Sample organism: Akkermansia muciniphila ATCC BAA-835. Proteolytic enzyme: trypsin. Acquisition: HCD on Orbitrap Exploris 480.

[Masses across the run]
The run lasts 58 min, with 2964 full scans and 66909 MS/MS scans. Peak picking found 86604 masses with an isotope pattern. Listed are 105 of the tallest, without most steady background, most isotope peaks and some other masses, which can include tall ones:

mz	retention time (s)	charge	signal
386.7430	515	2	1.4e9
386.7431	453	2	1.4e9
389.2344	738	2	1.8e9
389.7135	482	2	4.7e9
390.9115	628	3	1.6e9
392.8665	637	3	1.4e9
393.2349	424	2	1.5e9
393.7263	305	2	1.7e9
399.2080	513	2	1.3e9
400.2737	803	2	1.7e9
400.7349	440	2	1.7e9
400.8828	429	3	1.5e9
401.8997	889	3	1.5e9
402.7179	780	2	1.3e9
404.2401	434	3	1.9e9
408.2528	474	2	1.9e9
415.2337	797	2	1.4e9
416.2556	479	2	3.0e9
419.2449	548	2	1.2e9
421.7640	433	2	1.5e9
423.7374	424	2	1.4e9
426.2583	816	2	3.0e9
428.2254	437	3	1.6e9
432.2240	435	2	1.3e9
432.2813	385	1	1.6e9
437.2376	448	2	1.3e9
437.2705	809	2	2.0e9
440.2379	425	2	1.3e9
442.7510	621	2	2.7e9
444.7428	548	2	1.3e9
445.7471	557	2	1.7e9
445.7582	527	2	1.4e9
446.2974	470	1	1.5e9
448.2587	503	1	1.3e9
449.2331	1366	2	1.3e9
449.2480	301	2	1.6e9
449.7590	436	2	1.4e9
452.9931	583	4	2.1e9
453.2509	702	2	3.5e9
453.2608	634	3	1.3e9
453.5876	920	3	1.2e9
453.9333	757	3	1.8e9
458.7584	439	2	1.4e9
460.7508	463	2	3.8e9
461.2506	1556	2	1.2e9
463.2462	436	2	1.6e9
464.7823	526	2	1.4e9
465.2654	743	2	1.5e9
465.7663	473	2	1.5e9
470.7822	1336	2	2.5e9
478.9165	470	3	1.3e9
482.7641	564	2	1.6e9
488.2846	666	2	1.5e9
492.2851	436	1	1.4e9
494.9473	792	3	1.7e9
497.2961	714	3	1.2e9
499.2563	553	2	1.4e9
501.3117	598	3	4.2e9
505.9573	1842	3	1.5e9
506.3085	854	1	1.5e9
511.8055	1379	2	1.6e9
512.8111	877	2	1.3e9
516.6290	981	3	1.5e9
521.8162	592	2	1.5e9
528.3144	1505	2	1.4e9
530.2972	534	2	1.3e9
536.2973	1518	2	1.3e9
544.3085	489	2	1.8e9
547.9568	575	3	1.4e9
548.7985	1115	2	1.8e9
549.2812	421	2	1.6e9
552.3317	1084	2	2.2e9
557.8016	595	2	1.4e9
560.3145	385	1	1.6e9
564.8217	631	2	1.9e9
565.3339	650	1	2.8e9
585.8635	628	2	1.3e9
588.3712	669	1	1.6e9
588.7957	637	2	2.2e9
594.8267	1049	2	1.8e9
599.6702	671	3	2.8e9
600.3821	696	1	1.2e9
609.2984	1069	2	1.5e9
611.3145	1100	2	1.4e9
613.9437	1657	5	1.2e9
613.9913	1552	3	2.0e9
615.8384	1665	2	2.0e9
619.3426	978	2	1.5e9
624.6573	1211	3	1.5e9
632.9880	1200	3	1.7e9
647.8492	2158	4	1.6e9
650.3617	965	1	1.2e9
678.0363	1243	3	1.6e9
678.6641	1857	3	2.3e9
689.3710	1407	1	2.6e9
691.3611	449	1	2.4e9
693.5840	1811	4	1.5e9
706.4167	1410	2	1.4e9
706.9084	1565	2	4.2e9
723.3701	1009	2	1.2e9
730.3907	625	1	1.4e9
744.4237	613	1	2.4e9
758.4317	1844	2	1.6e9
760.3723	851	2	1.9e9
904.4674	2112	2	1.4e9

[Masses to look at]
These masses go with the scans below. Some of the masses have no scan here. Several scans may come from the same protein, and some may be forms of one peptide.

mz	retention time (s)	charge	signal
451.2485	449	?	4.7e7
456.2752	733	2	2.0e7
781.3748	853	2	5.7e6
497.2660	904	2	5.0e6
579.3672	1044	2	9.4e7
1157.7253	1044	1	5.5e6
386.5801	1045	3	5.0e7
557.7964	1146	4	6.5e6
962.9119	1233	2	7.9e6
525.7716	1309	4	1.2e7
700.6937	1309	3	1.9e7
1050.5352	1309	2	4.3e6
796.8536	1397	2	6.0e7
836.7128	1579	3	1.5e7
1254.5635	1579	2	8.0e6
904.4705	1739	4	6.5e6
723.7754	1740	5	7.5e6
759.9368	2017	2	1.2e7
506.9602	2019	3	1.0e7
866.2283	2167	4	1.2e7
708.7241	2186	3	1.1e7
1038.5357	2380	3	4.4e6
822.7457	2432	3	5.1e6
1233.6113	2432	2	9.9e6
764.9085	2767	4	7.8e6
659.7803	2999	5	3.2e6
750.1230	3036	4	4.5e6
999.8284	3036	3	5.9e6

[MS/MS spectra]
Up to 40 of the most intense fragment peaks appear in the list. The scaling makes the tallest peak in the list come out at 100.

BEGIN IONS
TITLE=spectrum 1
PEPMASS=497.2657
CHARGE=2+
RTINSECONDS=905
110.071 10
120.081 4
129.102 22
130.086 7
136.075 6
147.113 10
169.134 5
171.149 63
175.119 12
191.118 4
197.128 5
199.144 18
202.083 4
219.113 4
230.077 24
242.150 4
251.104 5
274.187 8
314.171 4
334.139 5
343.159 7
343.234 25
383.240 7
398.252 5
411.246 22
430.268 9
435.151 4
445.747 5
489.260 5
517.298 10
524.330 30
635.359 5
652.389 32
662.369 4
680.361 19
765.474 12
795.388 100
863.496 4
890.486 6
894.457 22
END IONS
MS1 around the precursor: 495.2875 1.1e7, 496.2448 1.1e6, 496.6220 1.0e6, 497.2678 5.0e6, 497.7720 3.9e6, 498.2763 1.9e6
Putative peptide: VVDYSSPVK
Assignment confidence: 99%
Source protein: Efflux transporter, RND family, MFP subunit (Amuc_0102, B2ULQ3)
Ion assignments: 147.113 [y1], 343.234 [y3], 430.268 [y4], 517.298 [y5], 680.361 [y6], 795.388 [y7], 894.457 [y8], 199.144 [b2], 314.171 [b3], 129.102 [y1-H2O], 130.086 [y1-NH3], 171.149 [a2], 169.134 [int(PV-CO)], 197.128 [int(PV)], 251.104 [int(YS)], 136.075 [Y immonium]

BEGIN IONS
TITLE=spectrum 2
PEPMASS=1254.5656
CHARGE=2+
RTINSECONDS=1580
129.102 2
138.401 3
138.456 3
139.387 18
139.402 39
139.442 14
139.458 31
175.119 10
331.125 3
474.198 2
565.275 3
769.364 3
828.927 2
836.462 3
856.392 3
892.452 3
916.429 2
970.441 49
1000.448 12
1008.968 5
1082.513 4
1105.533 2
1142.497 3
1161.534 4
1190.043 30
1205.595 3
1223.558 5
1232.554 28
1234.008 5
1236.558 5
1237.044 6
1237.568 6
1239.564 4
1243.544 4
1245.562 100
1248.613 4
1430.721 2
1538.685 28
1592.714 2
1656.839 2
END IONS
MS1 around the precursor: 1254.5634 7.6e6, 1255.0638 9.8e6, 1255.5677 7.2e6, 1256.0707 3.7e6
Putative peptide: EGGTFPGGGRYSVTGDNSGFTGTMR
Assignment confidence: 99%
Source protein: Outer membrane autotransporter barrel domain protein (Amuc_0584, B2UPE4)
Ion assignments: 175.119 [y1], 565.275 [y5], 769.364 [y7], 856.392 [y8], 970.441 [y9], 1142.497 [y11], 1243.544 [y12], 1592.714 [y15], 1008.968 [y20²⁺], 1082.513 [y21²⁺], 1161.534 [y23²⁺], 1190.043 [y24²⁺], 916.429 [b10], 1538.685 [b16], 1000.448 [y20-NH3²⁺], 474.198 [b5-H2O], 1245.562 [precursor-H2O²⁺]

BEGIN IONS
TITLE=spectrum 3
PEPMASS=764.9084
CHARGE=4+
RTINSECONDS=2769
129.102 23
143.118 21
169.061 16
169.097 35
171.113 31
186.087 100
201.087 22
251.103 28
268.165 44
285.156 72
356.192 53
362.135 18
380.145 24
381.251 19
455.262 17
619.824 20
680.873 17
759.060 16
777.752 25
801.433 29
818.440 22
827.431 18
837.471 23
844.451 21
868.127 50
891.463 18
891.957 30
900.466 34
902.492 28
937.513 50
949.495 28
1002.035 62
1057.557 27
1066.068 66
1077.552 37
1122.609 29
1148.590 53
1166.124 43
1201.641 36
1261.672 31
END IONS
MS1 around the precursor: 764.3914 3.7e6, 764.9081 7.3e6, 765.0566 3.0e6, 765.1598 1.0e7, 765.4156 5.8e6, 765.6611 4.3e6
Putative peptide: ANVAVAEASLQEAEASLKQAEAALKKEMR
Assignment confidence: 90%
Source protein: Efflux transporter, RND family, MFP subunit (Amuc_0102, B2ULQ3)
Ion assignments: 837.471 [y15²⁺], 937.513 [y17²⁺], 1002.035 [y18²⁺], 1066.068 [y19²⁺], 1122.609 [y20²⁺], 1166.124 [y21²⁺], 777.752 [y21³⁺], 1201.641 [y22²⁺], 801.433 [y22³⁺], 844.451 [y23³⁺], 868.127 [y24³⁺], 186.087 [b2], 285.156 [b3], 356.192 [b4], 455.262 [b5], 891.957 [b18²⁺], 1057.557 [y19-NH3²⁺], 169.061 [b2-NH3], 143.118 [int(VA-CO)], 171.113 [int(VA)], 201.087 [int(AE)]

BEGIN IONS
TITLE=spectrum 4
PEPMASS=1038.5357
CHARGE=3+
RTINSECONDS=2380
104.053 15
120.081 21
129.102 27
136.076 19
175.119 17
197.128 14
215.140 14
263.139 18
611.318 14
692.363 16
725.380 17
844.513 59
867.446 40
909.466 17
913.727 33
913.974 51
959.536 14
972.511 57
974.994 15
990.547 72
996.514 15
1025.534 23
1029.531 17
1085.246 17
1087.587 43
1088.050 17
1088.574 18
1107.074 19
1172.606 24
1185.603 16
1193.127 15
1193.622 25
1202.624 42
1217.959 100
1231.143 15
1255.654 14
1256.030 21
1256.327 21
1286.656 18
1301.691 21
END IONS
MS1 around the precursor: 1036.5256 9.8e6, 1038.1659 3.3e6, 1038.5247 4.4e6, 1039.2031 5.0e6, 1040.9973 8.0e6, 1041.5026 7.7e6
Putative peptide: LTVNNGETAYTFTGTGALVDGADPMSLIKR at M+1
Assignment confidence: 65%
Could also be: LTVNN(deam)GETAYTFTGTGALVDGADPMSLIKR (confidence 15%)
Deamidation and a 13C precursor both add about 1 Da.
Source protein: Outer membrane autotransporter barrel domain protein (Amuc_0584, B2UPE4)
Ion assignments for the leading candidate: 175.119 [y1], 844.513 [y7], 959.536 [y8], 1087.587 [y10], 1202.624 [y11], 1301.691 [y12], 974.994 [y19²⁺], 1025.534 [y20²⁺], 1107.074 [y21²⁺], 1193.127 [y23²⁺], 215.140 [b2], 1185.603 [y11-NH3], 197.128 [b2-H2O], 104.053 [M immonium], 120.081 [F immonium], 136.076 [Y immonium], 1193.622 [y23²⁺ iso1]

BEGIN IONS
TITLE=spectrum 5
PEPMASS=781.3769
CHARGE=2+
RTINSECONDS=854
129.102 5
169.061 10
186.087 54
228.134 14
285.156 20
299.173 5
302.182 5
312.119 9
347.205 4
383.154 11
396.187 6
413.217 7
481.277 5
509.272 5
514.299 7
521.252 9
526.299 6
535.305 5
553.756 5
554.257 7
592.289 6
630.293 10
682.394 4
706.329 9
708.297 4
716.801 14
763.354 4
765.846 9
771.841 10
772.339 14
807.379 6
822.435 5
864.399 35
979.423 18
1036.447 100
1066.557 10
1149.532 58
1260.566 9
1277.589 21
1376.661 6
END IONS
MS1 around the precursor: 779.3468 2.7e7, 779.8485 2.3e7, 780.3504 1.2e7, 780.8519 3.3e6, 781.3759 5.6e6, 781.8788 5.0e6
Putative peptide: GQVQLGDGTNAC(pam)TAR
Assignment confidence: 90%
Source protein: Outer membrane autotransporter barrel domain protein (Amuc_0584, B2UPE4)
Ion assignments: 347.205 [y3], 521.252 [y4], 592.289 [y5], 706.329 [y6], 807.379 [y7], 864.399 [y8], 979.423 [y9], 1036.447 [y10], 1149.532 [y11], 1277.589 [y12], 1376.661 [y13], 186.087 [b2], 285.156 [b3], 413.217 [b4], 526.299 [b5], 1260.566 [y12-NH3], 630.293 [y12-H2O²⁺], 169.061 [b2-NH3], 396.187 [b4-NH3], 509.272 [b5-NH3], 228.134 [int(QV)], 299.173 [int(QLG)]

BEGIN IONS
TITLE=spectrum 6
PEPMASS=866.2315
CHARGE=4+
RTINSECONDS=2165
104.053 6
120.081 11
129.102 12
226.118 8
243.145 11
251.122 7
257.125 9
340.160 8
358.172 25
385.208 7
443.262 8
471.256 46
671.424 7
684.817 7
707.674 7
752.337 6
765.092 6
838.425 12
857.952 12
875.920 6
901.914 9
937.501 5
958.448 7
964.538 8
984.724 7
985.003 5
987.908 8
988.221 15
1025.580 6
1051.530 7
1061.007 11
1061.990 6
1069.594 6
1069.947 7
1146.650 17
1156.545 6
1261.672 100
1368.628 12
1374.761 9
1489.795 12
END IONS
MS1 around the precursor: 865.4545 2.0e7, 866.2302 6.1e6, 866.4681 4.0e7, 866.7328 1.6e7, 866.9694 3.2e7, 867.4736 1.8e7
Putative peptide: AGQMLAEIDKLPVQLDVQRAEASKAQAIAGIAR
Assignment confidence: 60%
Source protein: Efflux transporter, RND family, MFP subunit (Amuc_0102, B2ULQ3), if the peptide is right
Ion assignments: 671.424 [y7], 1146.650 [y22²⁺], 1025.580 [y29³⁺], 257.125 [b3], 104.053 [M immonium]
Probably co-isolated: NKDIPLNVAYAMLNR (2+, m/z 866.47): 243.145 [b2], 358.172 [b3], 471.256 [b4], 838.425 [y7], 1051.530 [y9], 1261.672 [y11], 1374.761 [y12]

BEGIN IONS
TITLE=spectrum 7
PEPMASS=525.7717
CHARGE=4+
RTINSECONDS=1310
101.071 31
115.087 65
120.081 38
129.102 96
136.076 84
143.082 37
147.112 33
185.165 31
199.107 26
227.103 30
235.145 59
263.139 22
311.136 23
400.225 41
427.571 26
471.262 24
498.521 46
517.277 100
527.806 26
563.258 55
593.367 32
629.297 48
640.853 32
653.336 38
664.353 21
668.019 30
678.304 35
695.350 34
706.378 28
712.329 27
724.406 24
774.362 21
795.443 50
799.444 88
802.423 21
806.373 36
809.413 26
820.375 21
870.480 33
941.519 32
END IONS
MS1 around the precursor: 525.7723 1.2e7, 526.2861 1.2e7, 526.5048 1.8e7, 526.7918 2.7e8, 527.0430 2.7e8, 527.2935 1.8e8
Putative peptide: AAFDRMQPELAAPVRDGQK
Assignment confidence: 90%
Source protein: Efflux transporter, RND family, MFP subunit (Amuc_0102, B2ULQ3)
Ion assignments: 147.112 [y1], 799.444 [y7], 400.225 [y7²⁺], 870.480 [y8], 941.519 [y9], 471.262 [y9²⁺], 527.806 [y10²⁺], 640.853 [y12²⁺], 427.571 [y12³⁺], 653.336 [y17³⁺], 143.082 [b2], 820.375 [b7], 129.102 [y1-H2O], 115.087 [a2], 101.071 [Q immonium], 120.081 [F immonium]

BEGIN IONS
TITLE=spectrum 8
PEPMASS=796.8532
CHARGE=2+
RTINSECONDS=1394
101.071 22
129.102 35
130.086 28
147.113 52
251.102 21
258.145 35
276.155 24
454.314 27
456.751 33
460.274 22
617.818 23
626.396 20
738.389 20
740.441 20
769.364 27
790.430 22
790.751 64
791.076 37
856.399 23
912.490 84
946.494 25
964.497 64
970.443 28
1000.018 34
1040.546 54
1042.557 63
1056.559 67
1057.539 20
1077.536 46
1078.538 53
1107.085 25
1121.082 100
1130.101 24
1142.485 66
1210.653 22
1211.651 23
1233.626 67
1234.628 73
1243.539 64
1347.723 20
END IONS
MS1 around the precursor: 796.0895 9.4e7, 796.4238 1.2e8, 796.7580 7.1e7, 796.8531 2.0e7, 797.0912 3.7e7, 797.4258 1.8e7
Relative to scan 2, this peptide measures about 915.42 Da lighter. Shared peaks include that scan's y7, y8, y9, y11 and y12.
Putative peptide: YSVTGDNSGFTGTMR
Assignment confidence: 90%
Source protein: Outer membrane autotransporter barrel domain protein (Amuc_0584, B2UPE4)
Ion assignments: 769.364 [y7], 856.399 [y8], 970.443 [y9], 1142.485 [y11], 1243.539 [y12], 251.102 [b2]
Probably co-isolated: VRVVTANGDQLGVMNTRDALEK (3+, m/z 796.09): 147.113 [y1], 276.155 [y2], 454.314 [b4], 460.274 [y4], 626.396 [b6], 740.441 [b7], 912.490 [b9], 946.494 [y8], 1040.546 [b10], 1077.536 [y9], 1210.653 [b12], 1233.626 [y11]

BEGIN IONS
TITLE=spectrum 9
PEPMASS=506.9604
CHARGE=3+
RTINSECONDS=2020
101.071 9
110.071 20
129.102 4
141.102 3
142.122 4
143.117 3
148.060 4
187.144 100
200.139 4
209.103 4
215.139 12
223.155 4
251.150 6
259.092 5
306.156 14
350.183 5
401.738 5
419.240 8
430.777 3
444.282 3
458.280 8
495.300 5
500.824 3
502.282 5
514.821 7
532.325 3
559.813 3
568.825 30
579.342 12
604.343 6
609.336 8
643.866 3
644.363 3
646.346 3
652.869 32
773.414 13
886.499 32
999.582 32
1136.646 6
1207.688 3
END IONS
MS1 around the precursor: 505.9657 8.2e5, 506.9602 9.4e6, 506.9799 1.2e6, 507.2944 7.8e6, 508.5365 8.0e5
Putative peptide: TIPAHLINRLLEE
Assignment confidence: 99%
Source protein: biotin--[biotin carboxyl-carrier protein] ligase (Amuc_0205, B2UMA0)
Ion assignments: 148.060 [y1], 773.414 [y6], 886.499 [y7], 999.582 [y8], 1136.646 [y9], 568.825 [y9²⁺], 1207.688 [y10], 604.343 [y10²⁺], 652.869 [y11²⁺], 215.139 [b2], 259.092 [y2-H2O], 643.866 [y11-H2O²⁺], 502.282 [b5-H2O], 187.144 [a2], 209.103 [int(AH)], 223.155 [int(HL-CO)], 251.150 [int(HL)], 306.156 [int(PAH)], 419.240 [int(IPAH)], 532.325 [int(PAHLI)], 110.071 [H immonium], 644.363 [y11-H2O²⁺ iso1]

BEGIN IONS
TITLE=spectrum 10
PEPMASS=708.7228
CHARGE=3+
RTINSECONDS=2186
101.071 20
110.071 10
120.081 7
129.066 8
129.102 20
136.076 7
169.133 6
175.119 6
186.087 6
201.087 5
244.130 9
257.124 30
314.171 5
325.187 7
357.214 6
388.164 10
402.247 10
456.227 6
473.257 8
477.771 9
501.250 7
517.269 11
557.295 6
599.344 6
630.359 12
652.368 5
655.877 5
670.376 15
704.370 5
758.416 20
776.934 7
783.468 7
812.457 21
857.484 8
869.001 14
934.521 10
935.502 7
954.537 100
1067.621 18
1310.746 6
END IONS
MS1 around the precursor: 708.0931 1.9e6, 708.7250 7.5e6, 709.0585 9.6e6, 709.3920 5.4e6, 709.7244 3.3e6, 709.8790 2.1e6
Putative peptide: AGQMLAEIDKLPVQLDVQR
Assignment confidence: 99%
Source protein: Efflux transporter, RND family, MFP subunit (Amuc_0102, B2ULQ3)
Ion assignments: 175.119 [y1], 402.247 [y3], 517.269 [y4], 630.359 [y5], 758.416 [y6], 857.484 [y7], 954.537 [y8], 477.771 [y8²⁺], 1067.621 [y9], 1310.746 [y11], 655.877 [y11²⁺], 776.934 [y13²⁺], 812.457 [y14²⁺], 869.001 [y15²⁺], 934.521 [y16²⁺], 129.066 [b2], 257.124 [b3], 388.164 [b4], 501.250 [b5], 101.071 [a2], 473.257 [a5], 186.087 [int(GQ)], 201.087 [int(AE)], 244.130 [int(DK)], 314.171 [int(LAE)], 325.187 [int(PVQ)], 357.214 [int(IDK)], 652.368 [int(PVQLDV)]

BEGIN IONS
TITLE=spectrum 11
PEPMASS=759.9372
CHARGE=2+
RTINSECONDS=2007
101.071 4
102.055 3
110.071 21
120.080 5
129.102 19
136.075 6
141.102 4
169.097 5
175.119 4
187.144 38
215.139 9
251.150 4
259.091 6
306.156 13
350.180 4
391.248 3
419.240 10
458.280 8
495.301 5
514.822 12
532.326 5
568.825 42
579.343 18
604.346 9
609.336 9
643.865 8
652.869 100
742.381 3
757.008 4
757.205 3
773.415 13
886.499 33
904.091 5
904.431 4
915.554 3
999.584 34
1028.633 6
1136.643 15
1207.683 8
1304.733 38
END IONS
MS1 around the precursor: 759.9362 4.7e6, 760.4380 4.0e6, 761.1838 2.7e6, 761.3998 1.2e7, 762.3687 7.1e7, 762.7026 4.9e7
The same neutral mass as scan 9, at another charge and at about the same time. Shared peaks include that scan's y6, y7, y8, y9, y9²⁺, y10, y10²⁺ and y11²⁺.
Putative peptide: TIPAHLINRLLEE
Assignment confidence: 99%
Source protein: biotin--[biotin carboxyl-carrier protein] ligase (Amuc_0205, B2UMA0)
Ion assignments: 773.415 [y6], 886.499 [y7], 999.584 [y8], 1136.643 [y9], 568.825 [y9²⁺], 1207.683 [y10], 604.346 [y10²⁺], 1304.733 [y11], 652.869 [y11²⁺], 215.139 [b2], 259.091 [y2-H2O], 643.865 [y11-H2O²⁺], 187.144 [a2], 141.102 [int(PA-CO)], 169.097 [int(PA)], 251.150 [int(HL)], 306.156 [int(PAH)], 419.240 [int(IPAH)], 532.326 [int(PAHLI)], 102.055 [E immonium], 110.071 [H immonium]

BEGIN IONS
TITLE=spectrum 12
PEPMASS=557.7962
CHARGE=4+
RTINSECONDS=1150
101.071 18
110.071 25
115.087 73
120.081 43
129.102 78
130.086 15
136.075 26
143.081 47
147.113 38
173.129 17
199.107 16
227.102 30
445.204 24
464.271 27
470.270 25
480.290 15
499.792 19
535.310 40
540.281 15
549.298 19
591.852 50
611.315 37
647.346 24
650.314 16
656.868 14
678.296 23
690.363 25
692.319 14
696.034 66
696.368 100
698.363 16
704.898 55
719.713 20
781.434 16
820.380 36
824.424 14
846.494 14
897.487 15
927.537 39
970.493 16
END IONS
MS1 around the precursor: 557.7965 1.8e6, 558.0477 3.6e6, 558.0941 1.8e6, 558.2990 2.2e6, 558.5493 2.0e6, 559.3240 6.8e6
Against scan 7, this peptide measures about 128.10 Da heavier. Shared peaks include that scan's b2, b7 and y1. Moved by the same mass, divided by the ion's charge: scan 7's y7 to 927.537 (y8 here), y7²⁺ to 464.271 (y8²⁺ here), y9²⁺ to 535.310 (y10²⁺ here), y10²⁺ to 591.852 (y11²⁺ here), y12²⁺ to 704.898 (y13²⁺ here).
Putative peptide: AAFDRMQPELAAPVRDGQKK
Assignment confidence: 90%
Source protein: Efflux transporter, RND family, MFP subunit (Amuc_0102, B2ULQ3)
Ion assignments: 147.113 [y1], 927.537 [y8], 464.271 [y8²⁺], 499.792 [y9²⁺], 535.310 [y10²⁺], 591.852 [y11²⁺], 704.898 [y13²⁺], 470.270 [y13³⁺], 696.034 [y18³⁺], 719.713 [y19³⁺], 143.081 [b2], 692.319 [b6], 820.380 [b7], 129.102 [y1-H2O], 130.086 [y1-NH3], 115.087 [a2], 199.107 [int(PE-CO)], 227.102 [int(PE)], 101.071 [Q immonium], 120.081 [F immonium], 696.368 [y18³⁺ iso1]

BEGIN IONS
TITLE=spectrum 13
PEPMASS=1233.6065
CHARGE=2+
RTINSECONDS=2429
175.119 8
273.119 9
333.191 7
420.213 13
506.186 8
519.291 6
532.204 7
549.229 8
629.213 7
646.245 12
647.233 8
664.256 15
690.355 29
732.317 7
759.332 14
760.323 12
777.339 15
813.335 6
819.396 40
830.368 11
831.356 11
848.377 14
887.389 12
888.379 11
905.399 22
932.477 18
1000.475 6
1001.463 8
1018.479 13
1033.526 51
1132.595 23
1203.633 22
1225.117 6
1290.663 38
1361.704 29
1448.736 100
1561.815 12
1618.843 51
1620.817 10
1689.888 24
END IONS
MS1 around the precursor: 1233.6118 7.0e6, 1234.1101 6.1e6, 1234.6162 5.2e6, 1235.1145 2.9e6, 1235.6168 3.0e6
Putative peptide: SANFEDLAGISASAVTIEGNVSSAR
Assignment confidence: 99%
Source protein: Outer membrane autotransporter barrel domain protein (Amuc_0584, B2UPE4)
Ion assignments: 175.119 [y1], 333.191 [y3], 519.291 [y5], 690.355 [y7], 819.396 [y8], 932.477 [y9], 1033.526 [y10], 1132.595 [y11], 1203.633 [y12], 1290.663 [y13], 1361.704 [y14], 1448.736 [y15], 1561.815 [y16], 1618.843 [y17], 1689.888 [y18], 273.119 [b3], 549.229 [b5], 664.256 [b6], 777.339 [b7], 848.377 [b8], 905.399 [b9], 1018.479 [b10], 532.204 [b5-NH3], 646.245 [b6-H2O], 647.233 [b6-NH3], 759.332 [b7-H2O], 830.368 [b8-H2O], 831.356 [b8-NH3], 887.389 [b9-H2O], 888.379 [b9-NH3], 1000.475 [b10-H2O], 1001.463 [b10-NH3], 506.186 [int(NFED)]

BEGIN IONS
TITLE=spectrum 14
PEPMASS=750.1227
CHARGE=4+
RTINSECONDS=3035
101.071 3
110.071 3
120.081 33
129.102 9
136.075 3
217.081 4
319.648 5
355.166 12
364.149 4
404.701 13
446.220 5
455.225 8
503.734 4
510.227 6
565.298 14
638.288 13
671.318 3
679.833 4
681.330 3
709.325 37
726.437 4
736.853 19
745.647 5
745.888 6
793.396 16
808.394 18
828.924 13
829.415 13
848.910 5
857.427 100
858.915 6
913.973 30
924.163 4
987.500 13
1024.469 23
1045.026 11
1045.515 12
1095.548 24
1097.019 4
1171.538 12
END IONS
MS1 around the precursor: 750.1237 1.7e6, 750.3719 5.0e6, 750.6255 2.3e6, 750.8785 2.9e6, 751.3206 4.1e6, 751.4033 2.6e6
Putative peptide: HGSIDQAVTDFLGALNNDMLNNPSAARR
Assignment confidence: 90%
Source protein: Outer membrane autotransporter barrel domain protein (Amuc_0584, B2UPE4)
Ion assignments: 565.298 [y10²⁺], 679.833 [y12²⁺], 736.853 [y13²⁺], 793.396 [y14²⁺], 857.427 [y16²⁺], 913.973 [y17²⁺], 987.500 [y18²⁺], 1095.548 [y20²⁺], 510.227 [b5], 638.288 [b6], 319.648 [b6²⁺], 709.325 [b7], 355.166 [b7²⁺], 808.394 [b8], 404.701 [b8²⁺], 455.225 [b9²⁺], 1024.469 [b10], 1171.538 [b11], 671.318 [b13²⁺], 848.910 [y16-NH3²⁺], 446.220 [b9-H2O²⁺], 503.734 [b10-H2O²⁺], 681.330 [a7], 217.081 [int(TD)], 364.149 [int(TDF)], 101.071 [Q immonium], 110.071 [H immonium], 120.081 [F immonium]

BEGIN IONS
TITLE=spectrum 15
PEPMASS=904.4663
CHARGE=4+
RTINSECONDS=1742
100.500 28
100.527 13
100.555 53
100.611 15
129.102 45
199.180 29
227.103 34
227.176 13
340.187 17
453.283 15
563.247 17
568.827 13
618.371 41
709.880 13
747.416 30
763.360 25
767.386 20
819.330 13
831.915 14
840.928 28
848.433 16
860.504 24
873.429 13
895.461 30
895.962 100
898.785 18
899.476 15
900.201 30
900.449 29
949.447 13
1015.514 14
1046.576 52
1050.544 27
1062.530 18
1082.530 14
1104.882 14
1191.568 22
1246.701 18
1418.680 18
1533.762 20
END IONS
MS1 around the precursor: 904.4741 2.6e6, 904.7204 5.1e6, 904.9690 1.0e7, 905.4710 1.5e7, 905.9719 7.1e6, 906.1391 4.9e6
Putative peptide: FRPETELVSAEQKAAFDRMQPELAAPVRDGQK
Assignment confidence: 60%
Source protein: Efflux transporter, RND family, MFP subunit (Amuc_0102, B2ULQ3), if the peptide is right
Ion assignments: 1050.544 [y19²⁺], 129.102 [y1-H2O], 900.201 [precursor-NH3⁴⁺], 900.449 [precursor-NH3⁴⁺ iso1]
Probably co-isolated: FKDGDTVWIEPFRAK (2+, m/z 904.97): 563.247 [b5], 618.371 [y5], 747.416 [y6], 763.360 [b7], 860.504 [y7], 949.447 [b8], 1046.576 [y8], 1062.530 [b9], 1191.568 [b10], 1246.701 [y10], 1533.762 [y13]

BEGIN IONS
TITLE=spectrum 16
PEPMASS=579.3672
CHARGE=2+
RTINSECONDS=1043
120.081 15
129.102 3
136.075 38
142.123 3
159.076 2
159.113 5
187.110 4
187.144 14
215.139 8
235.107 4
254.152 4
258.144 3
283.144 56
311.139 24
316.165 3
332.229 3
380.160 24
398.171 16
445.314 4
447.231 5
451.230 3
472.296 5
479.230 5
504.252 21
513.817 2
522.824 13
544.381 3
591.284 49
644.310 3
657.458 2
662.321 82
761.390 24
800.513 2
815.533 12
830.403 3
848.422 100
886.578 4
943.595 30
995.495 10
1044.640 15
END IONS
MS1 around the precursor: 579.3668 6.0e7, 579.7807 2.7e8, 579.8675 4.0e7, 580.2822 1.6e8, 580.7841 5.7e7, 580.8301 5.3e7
Putative peptide: ITGAGTLVLGKK
Assignment confidence: 99%
Source protein: Outer membrane autotransporter barrel domain protein (Amuc_0584, B2UPE4)
Ion assignments: 332.229 [y3], 445.314 [y4], 544.381 [y5], 657.458 [y6], 815.533 [y8], 886.578 [y9], 943.595 [y10], 472.296 [y10²⁺], 1044.640 [y11], 522.824 [y11²⁺], 215.139 [b2], 129.102 [y1-H2O], 513.817 [y11-H2O²⁺], 254.152 [b3-H2O], 187.144 [a2]
Probably co-isolated: YFSVASGGGTGR (2+, m/z 579.78): 311.139 [b2], 398.171 [b3], 447.231 [y5], 504.252 [y6], 591.284 [y7], 662.321 [y8], 761.390 [y9], 848.422 [y10], 995.495 [y11]

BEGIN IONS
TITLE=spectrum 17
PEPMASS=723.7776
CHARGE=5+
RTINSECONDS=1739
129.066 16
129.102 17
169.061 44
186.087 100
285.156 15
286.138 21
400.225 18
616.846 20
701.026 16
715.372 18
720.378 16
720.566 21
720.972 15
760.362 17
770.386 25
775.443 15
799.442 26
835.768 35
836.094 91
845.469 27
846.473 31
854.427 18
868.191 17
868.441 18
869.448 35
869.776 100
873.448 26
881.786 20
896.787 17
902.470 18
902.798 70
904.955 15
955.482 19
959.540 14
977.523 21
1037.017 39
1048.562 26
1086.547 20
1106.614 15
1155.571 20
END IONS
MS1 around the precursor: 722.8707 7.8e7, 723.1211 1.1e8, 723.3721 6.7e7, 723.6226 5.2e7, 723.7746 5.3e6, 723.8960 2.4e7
Putative peptide: FRPETELVSAEQKAAFDRMQPELAAPVRDGQK
Assignment confidence: 60%
Source protein: Efflux transporter, RND family, MFP subunit (Amuc_0102, B2ULQ3), if the peptide is right
Ion assignments: 799.442 [y7], 400.225 [y7²⁺], 881.786 [y24³⁺], 760.362 [b6], 873.448 [b7], 854.427 [b22³⁺], 129.102 [y1-H2O], 955.482 [b8-NH3]

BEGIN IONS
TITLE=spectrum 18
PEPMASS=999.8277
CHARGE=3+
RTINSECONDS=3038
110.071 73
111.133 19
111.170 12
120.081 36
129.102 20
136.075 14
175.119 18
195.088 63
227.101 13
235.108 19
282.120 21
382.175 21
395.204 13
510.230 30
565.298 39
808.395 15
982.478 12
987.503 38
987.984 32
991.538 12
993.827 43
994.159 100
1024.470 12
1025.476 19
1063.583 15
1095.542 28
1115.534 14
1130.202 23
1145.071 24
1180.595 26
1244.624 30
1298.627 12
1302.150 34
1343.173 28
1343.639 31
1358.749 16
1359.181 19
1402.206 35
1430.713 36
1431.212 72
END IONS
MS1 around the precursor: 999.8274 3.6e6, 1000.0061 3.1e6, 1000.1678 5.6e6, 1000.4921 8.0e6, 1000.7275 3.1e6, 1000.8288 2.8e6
Same neutral mass as scan 14, at another charge and at about the same time. Recurring here: scan 14's b5, b8, b10, y10²⁺, y18²⁺ and y20²⁺.
Putative peptide: HGSIDQAVTDFLGALNNDMLNNPSAARR
Assignment confidence: 90%
Source protein: Outer membrane autotransporter barrel domain protein (Amuc_0584, B2UPE4)
Ion assignments: 175.119 [y1], 565.298 [y10²⁺], 1244.624 [y11], 987.503 [y18²⁺], 1095.542 [y20²⁺], 1145.071 [y21²⁺], 1180.595 [y22²⁺], 1402.206 [y26²⁺], 1430.713 [y27²⁺], 195.088 [b2], 282.120 [b3], 395.204 [b4], 510.230 [b5], 808.395 [b8], 1024.470 [b10], 993.827 [precursor-H2O³⁺], 994.159 [precursor-NH3³⁺], 110.071 [H immonium], 120.081 [F immonium], 1431.212 [y27²⁺ iso1]

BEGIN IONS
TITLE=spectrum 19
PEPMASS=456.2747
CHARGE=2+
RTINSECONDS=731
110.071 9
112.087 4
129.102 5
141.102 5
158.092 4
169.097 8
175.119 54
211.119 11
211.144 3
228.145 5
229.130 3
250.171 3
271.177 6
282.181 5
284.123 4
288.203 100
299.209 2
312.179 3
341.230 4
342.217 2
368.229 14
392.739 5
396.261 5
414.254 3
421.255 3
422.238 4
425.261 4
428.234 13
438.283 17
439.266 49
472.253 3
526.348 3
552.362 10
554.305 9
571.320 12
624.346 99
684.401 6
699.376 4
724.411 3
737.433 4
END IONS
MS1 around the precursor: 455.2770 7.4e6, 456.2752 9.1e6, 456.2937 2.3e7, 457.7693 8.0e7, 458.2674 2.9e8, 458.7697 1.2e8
Putative peptide: ARIPADIR
Assignment confidence: 99%
Source protein: Uncharacterized protein (Amuc_2075, B2UPB3)
Ion assignments: 175.119 [y1], 288.203 [y2], 571.320 [y5], 684.401 [y6], 228.145 [b2], 341.230 [b3], 438.283 [b4], 624.346 [b6], 737.433 [b7], 158.092 [y1-NH3], 271.177 [y2-NH3], 211.119 [b2-NH3], 421.255 [b4-NH3], 141.102 [int(PA-CO)], 169.097 [int(PA)], 211.144 [int(IP)], 282.181 [int(IPA)], 284.123 [int(PAD)], 112.087 [R-NH3 immonium]
Probably co-isolated: RKEIDGLEIHR (3+, m/z 455.93): 312.179 [y2], 425.261 [y3], 554.305 [y4], 699.376 [b6], 724.411 [y6]

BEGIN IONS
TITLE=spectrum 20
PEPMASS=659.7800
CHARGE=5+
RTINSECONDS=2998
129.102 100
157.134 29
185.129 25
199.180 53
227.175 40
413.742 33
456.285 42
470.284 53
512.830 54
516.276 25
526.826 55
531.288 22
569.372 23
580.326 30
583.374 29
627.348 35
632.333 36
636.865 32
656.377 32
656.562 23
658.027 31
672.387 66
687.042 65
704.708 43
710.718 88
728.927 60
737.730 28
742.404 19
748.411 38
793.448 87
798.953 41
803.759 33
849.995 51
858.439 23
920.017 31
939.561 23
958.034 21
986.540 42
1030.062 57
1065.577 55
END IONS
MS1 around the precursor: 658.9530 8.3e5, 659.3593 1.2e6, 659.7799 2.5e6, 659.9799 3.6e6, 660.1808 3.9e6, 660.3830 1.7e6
Putative peptide: no confident match

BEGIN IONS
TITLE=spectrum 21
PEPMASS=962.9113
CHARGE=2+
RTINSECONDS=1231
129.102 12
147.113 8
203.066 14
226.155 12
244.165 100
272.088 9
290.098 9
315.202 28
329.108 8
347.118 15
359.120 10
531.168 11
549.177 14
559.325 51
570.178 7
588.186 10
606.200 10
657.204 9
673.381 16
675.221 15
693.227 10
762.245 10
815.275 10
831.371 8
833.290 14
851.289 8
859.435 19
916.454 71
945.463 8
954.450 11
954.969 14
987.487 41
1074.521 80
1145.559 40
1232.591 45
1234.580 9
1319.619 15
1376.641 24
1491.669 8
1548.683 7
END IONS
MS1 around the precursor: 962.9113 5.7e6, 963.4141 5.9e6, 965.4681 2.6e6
Putative peptide: SDSSGDGSSASAGGENPFAPK
Assignment confidence: 99%
Source protein: Efflux transporter, RND family, MFP subunit (Amuc_0102, B2ULQ3)
Ion assignments: 147.113 [y1], 244.165 [y2], 315.202 [y3], 559.325 [y5], 859.435 [y8], 916.454 [y9], 987.487 [y10], 1074.521 [y11], 1145.559 [y12], 1232.591 [y13], 1319.619 [y14], 1376.641 [y15], 1491.669 [y16], 1548.683 [y17], 203.066 [b2], 290.098 [b3], 549.177 [b6], 606.200 [b7], 693.227 [b8], 129.102 [y1-H2O], 226.155 [y2-H2O], 272.088 [b3-H2O], 359.120 [b4-H2O], 531.168 [b6-H2O], 588.186 [b7-H2O], 675.221 [b8-H2O], 762.245 [b9-H2O], 833.290 [b10-H2O], 347.118 [int(DSSG)]

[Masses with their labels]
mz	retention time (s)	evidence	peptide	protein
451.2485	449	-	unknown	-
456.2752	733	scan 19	ARIPADIR	Uncharacterized protein (B2UPB3)
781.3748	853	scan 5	GQVQLGDGTNAC(pam)TAR	Outer membrane autotransporter barrel domain protein (B2UPE4)
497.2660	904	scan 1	VVDYSSPVK	Efflux transporter, RND family, MFP subunit (B2ULQ3)
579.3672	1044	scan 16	ITGAGTLVLGKK	Outer membrane autotransporter barrel domain protein (B2UPE4)
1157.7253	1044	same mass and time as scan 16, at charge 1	ITGAGTLVLGKK	Outer membrane autotransporter barrel domain protein (B2UPE4)
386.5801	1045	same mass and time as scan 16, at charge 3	ITGAGTLVLGKK	Outer membrane autotransporter barrel domain protein (B2UPE4)
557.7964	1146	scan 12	AAFDRMQPELAAPVRDGQKK	Efflux transporter, RND family, MFP subunit (B2ULQ3)
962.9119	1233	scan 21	SDSSGDGSSASAGGENPFAPK	Efflux transporter, RND family, MFP subunit (B2ULQ3)
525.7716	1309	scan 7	AAFDRMQPELAAPVRDGQK	Efflux transporter, RND family, MFP subunit (B2ULQ3)
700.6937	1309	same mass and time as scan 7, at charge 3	AAFDRMQPELAAPVRDGQK	Efflux transporter, RND family, MFP subunit (B2ULQ3)
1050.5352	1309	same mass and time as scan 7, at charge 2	AAFDRMQPELAAPVRDGQK	Efflux transporter, RND family, MFP subunit (B2ULQ3)
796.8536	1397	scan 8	YSVTGDNSGFTGTMR	Outer membrane autotransporter barrel domain protein (B2UPE4)
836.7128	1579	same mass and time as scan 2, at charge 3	EGGTFPGGGRYSVTGDNSGFTGTMR	Outer membrane autotransporter barrel domain protein (B2UPE4)
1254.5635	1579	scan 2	EGGTFPGGGRYSVTGDNSGFTGTMR	Outer membrane autotransporter barrel domain protein (B2UPE4)
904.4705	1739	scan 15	FRPETELVSAEQKAAFDRMQPELAAPVRDGQK (uncertain)	Efflux transporter, RND family, MFP subunit (B2ULQ3), if the peptide is right
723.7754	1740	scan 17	FRPETELVSAEQKAAFDRMQPELAAPVRDGQK (uncertain)	Efflux transporter, RND family, MFP subunit (B2ULQ3), if the peptide is right
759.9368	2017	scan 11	TIPAHLINRLLEE	biotin--[biotin carboxyl-carrier protein] ligase (B2UMA0)
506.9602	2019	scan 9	TIPAHLINRLLEE	biotin--[biotin carboxyl-carrier protein] ligase (B2UMA0)
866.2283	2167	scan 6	AGQMLAEIDKLPVQLDVQRAEASKAQAIAGIAR (uncertain)	Efflux transporter, RND family, MFP subunit (B2ULQ3), if the peptide is right
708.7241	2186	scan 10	AGQMLAEIDKLPVQLDVQR	Efflux transporter, RND family, MFP subunit (B2ULQ3)
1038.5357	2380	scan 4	LTVNNGETAYTFTGTGALVDGADPMSLIKR at M+1 (uncertain)	Outer membrane autotransporter barrel domain protein (B2UPE4)
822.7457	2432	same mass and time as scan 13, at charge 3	SANFEDLAGISASAVTIEGNVSSAR	Outer membrane autotransporter barrel domain protein (B2UPE4)
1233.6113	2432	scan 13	SANFEDLAGISASAVTIEGNVSSAR	Outer membrane autotransporter barrel domain protein (B2UPE4)
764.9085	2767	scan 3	ANVAVAEASLQEAEASLKQAEAALKKEMR	Efflux transporter, RND family, MFP subunit (B2ULQ3)
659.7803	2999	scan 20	unknown	-
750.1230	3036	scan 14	HGSIDQAVTDFLGALNNDMLNNPSAARR	Outer membrane autotransporter barrel domain protein (B2UPE4)
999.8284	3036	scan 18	HGSIDQAVTDFLGALNNDMLNNPSAARR	Outer membrane autotransporter barrel domain protein (B2UPE4)

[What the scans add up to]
- Scans 1, 3, 7, 10, 12 and 21: 6 peptides of Efflux transporter, RND family, MFP subunit (Amuc_0102, B2ULQ3). These scans cover residues 81-108, 170-198, 349-368 and 418-438 of its 465 residues. Scans 6, 15 and 17 may belong here too.
- Scans 2, 4, 5, 8, 13, 14, 16 and 18: 7 peptides of Outer membrane autotransporter barrel domain protein (Amuc_0584, B2UPE4). These scans cover residues 259-273, 755-809, 1002-1038 and 1946-1973 of its 2302 residues.